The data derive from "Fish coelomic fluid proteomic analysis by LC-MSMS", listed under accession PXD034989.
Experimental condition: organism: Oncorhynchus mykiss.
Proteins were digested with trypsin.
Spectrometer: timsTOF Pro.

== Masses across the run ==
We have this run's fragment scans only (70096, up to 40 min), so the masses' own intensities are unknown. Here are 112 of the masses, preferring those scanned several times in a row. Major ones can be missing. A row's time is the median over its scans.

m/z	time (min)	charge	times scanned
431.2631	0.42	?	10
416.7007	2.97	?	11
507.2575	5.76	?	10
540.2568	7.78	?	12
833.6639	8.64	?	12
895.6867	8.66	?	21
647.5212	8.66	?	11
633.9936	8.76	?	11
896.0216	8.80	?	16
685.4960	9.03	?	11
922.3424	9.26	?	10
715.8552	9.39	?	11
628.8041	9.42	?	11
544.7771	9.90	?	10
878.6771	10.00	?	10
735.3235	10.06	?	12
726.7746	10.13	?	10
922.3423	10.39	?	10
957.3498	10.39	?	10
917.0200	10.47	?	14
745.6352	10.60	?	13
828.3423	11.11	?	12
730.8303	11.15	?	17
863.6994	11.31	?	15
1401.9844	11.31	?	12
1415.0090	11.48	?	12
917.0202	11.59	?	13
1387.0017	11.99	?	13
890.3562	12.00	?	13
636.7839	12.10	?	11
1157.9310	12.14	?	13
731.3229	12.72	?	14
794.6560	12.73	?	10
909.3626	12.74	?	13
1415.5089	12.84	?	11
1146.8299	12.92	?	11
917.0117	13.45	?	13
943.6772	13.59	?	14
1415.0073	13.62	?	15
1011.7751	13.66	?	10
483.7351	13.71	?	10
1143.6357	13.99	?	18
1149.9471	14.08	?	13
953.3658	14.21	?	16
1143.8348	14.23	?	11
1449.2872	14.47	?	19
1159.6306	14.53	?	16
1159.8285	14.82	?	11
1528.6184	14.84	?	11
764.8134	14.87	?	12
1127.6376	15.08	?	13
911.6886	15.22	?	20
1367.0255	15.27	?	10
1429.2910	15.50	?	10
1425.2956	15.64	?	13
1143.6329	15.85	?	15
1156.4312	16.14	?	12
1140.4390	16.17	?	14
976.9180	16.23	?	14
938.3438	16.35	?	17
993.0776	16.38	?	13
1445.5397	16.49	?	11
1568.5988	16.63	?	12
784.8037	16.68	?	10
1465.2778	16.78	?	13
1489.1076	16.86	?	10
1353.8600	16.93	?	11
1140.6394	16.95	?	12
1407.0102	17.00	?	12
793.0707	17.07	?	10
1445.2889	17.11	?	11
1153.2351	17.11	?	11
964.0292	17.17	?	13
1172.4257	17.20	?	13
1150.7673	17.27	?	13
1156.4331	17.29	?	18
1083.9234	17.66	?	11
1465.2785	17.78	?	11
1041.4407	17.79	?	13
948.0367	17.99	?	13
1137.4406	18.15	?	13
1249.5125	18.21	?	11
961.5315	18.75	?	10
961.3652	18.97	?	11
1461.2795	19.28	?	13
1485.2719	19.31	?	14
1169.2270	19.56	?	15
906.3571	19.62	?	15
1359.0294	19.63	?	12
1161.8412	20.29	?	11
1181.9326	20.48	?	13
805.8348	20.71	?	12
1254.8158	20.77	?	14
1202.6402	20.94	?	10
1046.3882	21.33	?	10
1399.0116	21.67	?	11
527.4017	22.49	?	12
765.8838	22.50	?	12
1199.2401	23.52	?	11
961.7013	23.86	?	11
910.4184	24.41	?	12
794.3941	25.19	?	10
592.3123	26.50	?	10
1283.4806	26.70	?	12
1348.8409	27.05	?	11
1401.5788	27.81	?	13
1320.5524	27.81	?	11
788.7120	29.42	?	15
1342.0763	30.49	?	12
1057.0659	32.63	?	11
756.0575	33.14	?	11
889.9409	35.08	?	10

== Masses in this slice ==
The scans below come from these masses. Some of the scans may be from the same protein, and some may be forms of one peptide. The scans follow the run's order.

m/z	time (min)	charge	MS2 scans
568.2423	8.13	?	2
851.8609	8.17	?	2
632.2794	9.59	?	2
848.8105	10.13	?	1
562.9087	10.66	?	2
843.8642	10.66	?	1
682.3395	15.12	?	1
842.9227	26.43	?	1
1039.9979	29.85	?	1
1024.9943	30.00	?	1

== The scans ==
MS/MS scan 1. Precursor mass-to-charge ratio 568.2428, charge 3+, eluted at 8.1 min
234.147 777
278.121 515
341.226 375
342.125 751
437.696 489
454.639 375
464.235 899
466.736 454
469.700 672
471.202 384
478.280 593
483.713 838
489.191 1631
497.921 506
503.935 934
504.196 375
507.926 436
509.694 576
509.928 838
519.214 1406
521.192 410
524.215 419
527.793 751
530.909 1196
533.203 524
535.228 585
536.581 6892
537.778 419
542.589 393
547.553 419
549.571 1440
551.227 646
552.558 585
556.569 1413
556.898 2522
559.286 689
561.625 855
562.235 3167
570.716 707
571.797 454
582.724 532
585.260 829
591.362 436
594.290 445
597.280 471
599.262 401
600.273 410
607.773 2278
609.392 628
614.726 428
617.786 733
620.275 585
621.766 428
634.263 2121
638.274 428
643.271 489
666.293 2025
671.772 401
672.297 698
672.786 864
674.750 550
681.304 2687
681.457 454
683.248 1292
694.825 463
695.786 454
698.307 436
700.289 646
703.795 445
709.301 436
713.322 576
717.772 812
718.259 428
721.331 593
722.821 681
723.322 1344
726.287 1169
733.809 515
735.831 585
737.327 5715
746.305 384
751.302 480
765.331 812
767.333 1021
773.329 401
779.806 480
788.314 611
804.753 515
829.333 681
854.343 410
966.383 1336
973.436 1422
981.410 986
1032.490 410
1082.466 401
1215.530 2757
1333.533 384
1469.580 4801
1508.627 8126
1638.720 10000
Ranking:
  GHM(+15.99)FPNEHASDTESK	99%
Protein: Endonuclease domain-containing 1 protein (GSONMT00056257001, A0A060YJY4, Oncorhynchus mykiss)
Fragment matches:
1508.627  y13
737.327  y7
1469.580  b13
562.235  p-H2O^3
681.304  y12^2
607.773  y11^2
666.293  y6
489.191  b4
519.214  b9^2
966.383  b8
683.248  b6-NH3
726.287  b13-H2O^2
464.235  y4
672.786  y12-NH3^2
765.331  b7-CH4SO
234.147  y2
342.125  b3
672.297  y12-H2O^2
829.333  b7
700.289  b6
437.696  y8^2
599.262  y11-NH3^2
746.305  y13-NH3^2

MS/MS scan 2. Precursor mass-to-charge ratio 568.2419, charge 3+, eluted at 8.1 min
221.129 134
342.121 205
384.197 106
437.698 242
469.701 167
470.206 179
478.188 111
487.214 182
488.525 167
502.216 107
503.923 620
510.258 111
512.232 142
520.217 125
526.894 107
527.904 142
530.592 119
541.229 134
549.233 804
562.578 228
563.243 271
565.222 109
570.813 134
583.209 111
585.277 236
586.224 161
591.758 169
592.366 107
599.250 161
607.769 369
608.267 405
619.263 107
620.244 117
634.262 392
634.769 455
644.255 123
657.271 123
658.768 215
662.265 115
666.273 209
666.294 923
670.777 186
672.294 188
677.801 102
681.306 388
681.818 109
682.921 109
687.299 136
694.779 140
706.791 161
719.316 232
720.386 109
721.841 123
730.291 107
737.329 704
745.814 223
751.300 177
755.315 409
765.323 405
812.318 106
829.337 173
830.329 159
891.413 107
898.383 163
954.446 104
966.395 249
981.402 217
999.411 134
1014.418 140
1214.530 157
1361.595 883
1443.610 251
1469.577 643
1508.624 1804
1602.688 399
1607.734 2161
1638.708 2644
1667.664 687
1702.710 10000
The same precursor as scan 1 and at about the same time. The peaks in common include that scan's b8, b13, y6, y7, y8^2, y11^2, y12^2 and y13.
Ranking:
  GHM(+15.99)FPNEHASDTESK	99%
Protein: Endonuclease domain-containing 1 protein (GSONMT00056257001, A0A060YJY4, Oncorhynchus mykiss)
Fragment matches:
1702.710  p
1508.624  y13
666.294  y6
1361.595  y12
549.233  y14^3
737.329  y7
1469.577  b13
608.267  y11^2 iso1
681.306  y12^2
607.769  y11^2
966.395  b8
437.698  y8^2
719.316  y7-H2O
562.578  p-NH3^3
745.814  y13-H2O^2
342.121  b3
672.294  y12-H2O^2
670.777  b12^2
829.337  b7
599.250  y11-NH3^2
1214.530  y11
620.244  b11^2
662.265  b12-NH3^2
502.216  y9^2
812.318  b7-NH3

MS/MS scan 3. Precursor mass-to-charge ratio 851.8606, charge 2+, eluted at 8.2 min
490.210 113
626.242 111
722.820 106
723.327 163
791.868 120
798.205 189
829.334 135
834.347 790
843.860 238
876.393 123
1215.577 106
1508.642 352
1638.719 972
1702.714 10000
Ranking:
  GHM(+15.99)FPNEHASDTESK	60%
Protein: Endonuclease domain-containing 1 protein (GSONMT00056257001, A0A060YJY4, Oncorhynchus mykiss), if the peptide is right
Fragment matches:
1702.714  p
1508.642  y13
829.334  b7

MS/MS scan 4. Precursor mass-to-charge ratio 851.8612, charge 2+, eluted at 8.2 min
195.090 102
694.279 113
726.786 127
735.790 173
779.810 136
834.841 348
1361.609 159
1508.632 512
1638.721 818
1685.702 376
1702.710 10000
Ranking:
  GHM(+15.99)FPNEHASDTESK	60%
Protein: Endonuclease domain-containing 1 protein (GSONMT00056257001, A0A060YJY4, Oncorhynchus mykiss), if the peptide is right
Fragment matches:
1702.710  p
1508.632  y13
1361.609  y12
726.786  b13-NH3^2
195.090  b2

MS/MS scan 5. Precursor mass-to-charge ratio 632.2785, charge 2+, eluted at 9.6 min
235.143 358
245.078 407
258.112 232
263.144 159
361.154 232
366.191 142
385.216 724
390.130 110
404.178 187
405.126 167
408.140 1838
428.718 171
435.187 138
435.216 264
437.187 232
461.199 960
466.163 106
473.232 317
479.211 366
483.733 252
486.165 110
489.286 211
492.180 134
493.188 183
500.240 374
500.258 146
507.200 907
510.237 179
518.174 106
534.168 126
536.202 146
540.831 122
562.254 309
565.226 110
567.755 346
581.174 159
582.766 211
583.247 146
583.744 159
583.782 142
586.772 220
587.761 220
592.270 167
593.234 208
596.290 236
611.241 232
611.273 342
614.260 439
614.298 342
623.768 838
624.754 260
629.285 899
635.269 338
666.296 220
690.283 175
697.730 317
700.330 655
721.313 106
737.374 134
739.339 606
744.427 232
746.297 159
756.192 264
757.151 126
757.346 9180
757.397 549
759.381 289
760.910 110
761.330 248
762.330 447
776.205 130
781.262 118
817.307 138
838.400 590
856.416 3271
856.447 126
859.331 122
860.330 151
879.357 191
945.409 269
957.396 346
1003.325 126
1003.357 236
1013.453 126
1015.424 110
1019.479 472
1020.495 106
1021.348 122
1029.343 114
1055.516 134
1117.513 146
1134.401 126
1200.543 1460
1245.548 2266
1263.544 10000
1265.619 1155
Ranking:
  EDYVGAEDTHK	99%
Protein: Endonuclease domain-containing 1 protein (GSONMT00056257001, A0A060YJY4, Oncorhynchus mykiss)
Fragment matches:
1263.544  p
757.346  y7
856.416  y8
408.140  b3
507.200  b4
629.285  y5
623.768  p-NH3^2
385.216  y3
700.330  y6
739.339  y7-H2O
838.400  y8-H2O
1019.479  y9
245.078  b2
500.240  y4
479.211  a4
567.755  y10^2
611.273  y5-H2O
635.269  b6
510.237  y9^2
428.718  y8^2
746.297  b7-H2O
435.187  int(DYVG)
390.130  b3-H2O

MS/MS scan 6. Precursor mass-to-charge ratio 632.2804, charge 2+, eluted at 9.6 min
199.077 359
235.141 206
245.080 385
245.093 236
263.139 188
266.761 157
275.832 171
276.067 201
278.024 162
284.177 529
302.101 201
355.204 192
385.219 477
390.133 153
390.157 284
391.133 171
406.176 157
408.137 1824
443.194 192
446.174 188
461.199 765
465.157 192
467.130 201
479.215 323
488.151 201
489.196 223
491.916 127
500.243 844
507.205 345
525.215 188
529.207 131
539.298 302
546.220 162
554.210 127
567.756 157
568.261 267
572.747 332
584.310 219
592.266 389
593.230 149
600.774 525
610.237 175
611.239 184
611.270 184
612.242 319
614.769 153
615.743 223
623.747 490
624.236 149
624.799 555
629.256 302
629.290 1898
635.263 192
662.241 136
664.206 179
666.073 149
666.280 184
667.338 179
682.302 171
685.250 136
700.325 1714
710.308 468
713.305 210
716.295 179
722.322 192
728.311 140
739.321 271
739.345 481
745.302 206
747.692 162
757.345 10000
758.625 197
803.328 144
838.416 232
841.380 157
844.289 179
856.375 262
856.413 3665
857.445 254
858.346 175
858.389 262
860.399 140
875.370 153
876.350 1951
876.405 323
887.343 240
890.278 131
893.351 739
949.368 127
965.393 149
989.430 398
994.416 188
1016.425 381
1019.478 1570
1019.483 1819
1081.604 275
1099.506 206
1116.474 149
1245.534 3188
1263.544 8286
The same precursor as scan 5 and at about the same time. The peaks in common include that scan's y3, y4, y5, y6, y7, y8, y9 and y10^2.
Ranking:
  EDYVGAEDTHK	99%
Protein: Endonuclease domain-containing 1 protein (GSONMT00056257001, A0A060YJY4, Oncorhynchus mykiss)
Fragment matches:
757.345  y7
1263.544  p
856.413  y8
629.290  y5
408.137  b3
700.325  y6
1019.478  y9
500.243  y4
284.177  y2
739.345  y7-H2O
385.219  y3
245.080  b2
507.205  b4
479.215  a4
838.416  y8-H2O
489.196  b4-H2O
635.263  b6
263.139  int(YV)
611.270  y5-H2O
682.302  y6-H2O
546.220  b5-H2O
567.756  y10^2
390.133  b3-H2O
1116.474  y10-H2O

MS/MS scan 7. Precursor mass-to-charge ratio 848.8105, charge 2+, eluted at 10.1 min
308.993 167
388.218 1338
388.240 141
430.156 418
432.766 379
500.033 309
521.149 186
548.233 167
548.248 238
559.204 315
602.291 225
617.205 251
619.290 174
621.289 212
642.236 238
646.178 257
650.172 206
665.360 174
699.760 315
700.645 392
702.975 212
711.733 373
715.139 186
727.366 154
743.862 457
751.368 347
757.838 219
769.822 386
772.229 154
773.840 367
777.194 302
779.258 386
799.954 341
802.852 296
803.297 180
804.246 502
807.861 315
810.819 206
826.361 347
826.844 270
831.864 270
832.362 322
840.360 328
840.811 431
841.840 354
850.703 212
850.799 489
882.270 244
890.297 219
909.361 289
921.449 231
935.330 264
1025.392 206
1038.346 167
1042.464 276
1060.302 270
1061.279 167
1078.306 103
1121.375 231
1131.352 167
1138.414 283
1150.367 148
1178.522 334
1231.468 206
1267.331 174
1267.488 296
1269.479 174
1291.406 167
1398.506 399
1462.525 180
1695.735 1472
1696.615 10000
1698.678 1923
Ranking:
  DGQEEDDEC(+57.02)AC(+57.02)PSGK	90%
Protein: Endonuclease domain-containing 1 protein (GSONMT00056257001, A0A060YJY4, Oncorhynchus mykiss)
Fragment matches:
388.218  y4
430.156  b4
559.204  b5
1138.414  y10
1060.302  b9-H2O
548.248  y5
1121.375  y10-NH3
619.290  y6
1131.352  b10-H2O
772.229  b7-NH3

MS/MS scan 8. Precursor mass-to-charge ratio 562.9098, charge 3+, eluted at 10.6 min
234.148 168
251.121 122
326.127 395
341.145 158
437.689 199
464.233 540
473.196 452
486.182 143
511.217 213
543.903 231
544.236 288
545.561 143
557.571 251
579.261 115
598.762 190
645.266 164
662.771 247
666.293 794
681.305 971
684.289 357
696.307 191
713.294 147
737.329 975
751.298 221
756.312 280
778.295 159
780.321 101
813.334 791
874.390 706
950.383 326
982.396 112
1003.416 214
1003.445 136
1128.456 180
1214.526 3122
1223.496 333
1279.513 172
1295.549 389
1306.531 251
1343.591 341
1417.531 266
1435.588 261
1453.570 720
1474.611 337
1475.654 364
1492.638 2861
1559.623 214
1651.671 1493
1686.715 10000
Compared with scan 2, the neutral mass is about 16.00 Da lighter. Shared peaks include that scan's y6, y7, y11 and y12^2. Shifted by that mass, divided by the ion's charge: scan 2's b3 to 326.127, b7 to 813.334, b8 to 950.383, b12^2 to 662.771, b13 to 1453.570.
Ranking:
  GHMFPNEHASDTESK	99%
Protein: Endonuclease domain-containing 1 protein (GSONMT00056257001, A0A060YJY4, Oncorhynchus mykiss)
Fragment matches:
1686.715  p
1214.526  y11
1492.638  y13
737.329  y7
681.305  y12^2
666.293  y6
813.334  b7
1453.570  b13
874.390  y8
464.233  y4
473.196  b4
326.127  b3
684.289  b6
1343.591  y12-H2O
1474.611  y13-H2O
1223.496  b11
950.383  b8
544.236  y14^3 iso1
1435.588  b13-H2O
1306.531  b12-H2O
662.771  b12^2
543.903  y14^3
1003.416  b9-H2O
511.217  b9^2
598.762  y11-H2O^2
234.148  y2
341.145  int(PNE)
1003.445  y9
579.261  y5

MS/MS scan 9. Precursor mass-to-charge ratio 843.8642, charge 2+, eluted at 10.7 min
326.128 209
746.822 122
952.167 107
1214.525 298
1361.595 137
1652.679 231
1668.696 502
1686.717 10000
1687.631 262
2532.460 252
Against scan 2, the neutral mass is about 15.99 Da lighter. Recurring here: that scan's y11 and y12. Shifted by that mass: that scan's b3 to 326.128.
Ranking:
  GHMFPNEHASDTESK	60%
Protein: Endonuclease domain-containing 1 protein (GSONMT00056257001, A0A060YJY4, Oncorhynchus mykiss), if the peptide is right
Fragment matches:
1686.717  p
1214.525  y11
326.128  b3
1361.595  y12
746.822  y13^2

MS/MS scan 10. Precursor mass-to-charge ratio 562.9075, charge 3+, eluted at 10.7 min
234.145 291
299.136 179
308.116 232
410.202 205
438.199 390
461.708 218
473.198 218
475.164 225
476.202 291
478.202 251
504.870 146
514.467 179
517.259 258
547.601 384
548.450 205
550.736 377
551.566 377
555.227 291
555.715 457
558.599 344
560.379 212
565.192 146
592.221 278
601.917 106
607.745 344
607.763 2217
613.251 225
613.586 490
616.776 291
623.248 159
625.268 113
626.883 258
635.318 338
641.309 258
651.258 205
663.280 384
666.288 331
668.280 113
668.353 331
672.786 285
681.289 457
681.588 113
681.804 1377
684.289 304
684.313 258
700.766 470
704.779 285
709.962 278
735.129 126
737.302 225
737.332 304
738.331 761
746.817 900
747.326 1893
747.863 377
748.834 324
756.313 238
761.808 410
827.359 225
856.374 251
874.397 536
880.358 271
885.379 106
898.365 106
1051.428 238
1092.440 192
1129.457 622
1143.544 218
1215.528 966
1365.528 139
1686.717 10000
The same precursor as scan 8 and at about the same time. Recurring here: that scan's b4, b6, y2, y6, y7, y8 and y12^2.
Ranking:
  GHMFPNEHASDTESK	90%
Protein: Endonuclease domain-containing 1 protein (GSONMT00056257001, A0A060YJY4, Oncorhynchus mykiss)
Fragment matches:
1686.717  p
607.763  y11^2
746.817  y13^2
874.397  y8
681.289  y12^2
761.808  b14-H2O^2
550.736  y10-NH3^2
666.288  y6
684.289  b6
737.332  y7
234.145  y2
672.786  y12-NH3^2
856.374  y8-H2O
308.116  b3-H2O
473.198  b4

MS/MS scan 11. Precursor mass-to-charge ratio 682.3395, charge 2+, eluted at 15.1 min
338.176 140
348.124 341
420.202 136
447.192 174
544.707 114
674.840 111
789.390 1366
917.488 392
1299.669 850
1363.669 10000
Ranking:
  M(+15.99)EAVKPATDMVR	90%
Protein: Prosaposin (A0A8K9VAZ6, Oncorhynchus mykiss)
Fragment matches:
1363.669  p
789.390  y7
917.488  y8
348.124  b3
447.192  b4

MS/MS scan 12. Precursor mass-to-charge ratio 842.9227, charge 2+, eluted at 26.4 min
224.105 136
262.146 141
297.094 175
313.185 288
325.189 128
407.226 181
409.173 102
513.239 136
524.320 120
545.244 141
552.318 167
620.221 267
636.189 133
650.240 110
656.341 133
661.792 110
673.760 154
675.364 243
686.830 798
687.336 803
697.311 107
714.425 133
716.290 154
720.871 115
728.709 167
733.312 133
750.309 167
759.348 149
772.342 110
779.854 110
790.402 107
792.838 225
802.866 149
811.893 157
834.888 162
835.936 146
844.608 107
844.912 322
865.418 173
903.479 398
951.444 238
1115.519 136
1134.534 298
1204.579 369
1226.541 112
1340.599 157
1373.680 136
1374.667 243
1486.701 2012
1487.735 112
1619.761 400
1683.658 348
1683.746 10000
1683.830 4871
Ranking:
  VVNPAADDIDTQAIDK	90%
Protein: Catechol-O-methyltransferase domain containing 1 (comtd1, A0A8C7PRS9, Oncorhynchus mykiss)
Fragment matches:
1486.701  y14
687.336  y13^2 iso1
686.830  y13^2
903.479  y8
1204.579  y11
313.185  b3
675.364  y6
552.318  b6
1115.519  y10-H2O
524.320  a6
790.402  y7

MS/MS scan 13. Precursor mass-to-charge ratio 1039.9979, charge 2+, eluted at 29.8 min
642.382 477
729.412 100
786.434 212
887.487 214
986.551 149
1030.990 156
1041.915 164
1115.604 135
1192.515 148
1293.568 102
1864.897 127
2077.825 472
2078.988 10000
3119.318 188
Ranking:
  VDGSSSSGTWEVTGSPGVLEK	90%
Protein: Ig-like domain-containing protein (A0A8K9X9K1, Oncorhynchus mykiss)
Fragment matches:
2078.988  p
642.382  y6
887.487  y9
786.434  y8
1030.990  p-H2O^2
986.551  y10
1192.515  b12
1115.604  y11
1864.897  y19
1293.568  b13
729.412  y7

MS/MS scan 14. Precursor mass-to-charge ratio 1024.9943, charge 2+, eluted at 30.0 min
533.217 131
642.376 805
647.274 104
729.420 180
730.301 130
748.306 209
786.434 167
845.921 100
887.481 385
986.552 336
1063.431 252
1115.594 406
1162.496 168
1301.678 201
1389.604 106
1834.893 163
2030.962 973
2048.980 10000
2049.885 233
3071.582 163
Ranking:
  VDGSSSNTWEVTGSPGVLEK	99%
Protein: a variant or close relative of Ig-like domain-containing protein (A0A8K9X9K1, Oncorhynchus mykiss)
Fragment matches:
2048.980  p
642.376  y6
1115.594  y11
887.481  y9
986.552  y10
1063.431  b10
748.306  b8
1301.678  y12
729.420  y7
1162.496  b11
786.434  y8
1834.893  y18
533.217  b6
730.301  b8-H2O
1389.604  b14-H2O
647.274  b7
845.921  y16^2

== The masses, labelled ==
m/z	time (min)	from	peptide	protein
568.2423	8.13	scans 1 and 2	GHM(+15.99)FPNEHASDTESK	Endonuclease domain-containing 1 protein (A0A060YJY4)
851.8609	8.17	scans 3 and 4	GHM(+15.99)FPNEHASDTESK (uncertain)	Endonuclease domain-containing 1 protein (A0A060YJY4), if the peptide is right
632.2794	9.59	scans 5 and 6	EDYVGAEDTHK	Endonuclease domain-containing 1 protein (A0A060YJY4)
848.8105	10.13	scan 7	DGQEEDDEC(+57.02)AC(+57.02)PSGK	Endonuclease domain-containing 1 protein (A0A060YJY4)
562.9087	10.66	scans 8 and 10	GHMFPNEHASDTESK	Endonuclease domain-containing 1 protein (A0A060YJY4)
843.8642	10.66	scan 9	GHMFPNEHASDTESK (uncertain)	Endonuclease domain-containing 1 protein (A0A060YJY4), if the peptide is right
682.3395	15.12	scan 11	M(+15.99)EAVKPATDMVR	Prosaposin (A0A8K9VAZ6)
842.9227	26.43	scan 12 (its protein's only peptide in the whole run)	VVNPAADDIDTQAIDK	comtd1 (rests on one peptide)
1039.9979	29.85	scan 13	VDGSSSSGTWEVTGSPGVLEK	Ig-like domain-containing protein (A0A8K9X9K1)
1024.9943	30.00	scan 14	VDGSSSNTWEVTGSPGVLEK	a variant or close relative of Ig-like domain-containing protein (A0A8K9X9K1)

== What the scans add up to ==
- Scans 1, 2, 5, 6, 7, 8 and 10: 3 peptides of Endonuclease domain-containing 1 protein (GSONMT00056257001, A0A060YJY4, Oncorhynchus mykiss). These scans cover residues 131-141, 145-159 and 312-326 of its 333 residues. Scans 3, 4 and 9 may belong here too.
- Scans 13 and 14: 2 peptides of Ig-like domain-containing protein (A0A8K9X9K1, Oncorhynchus mykiss) or of its close relatives.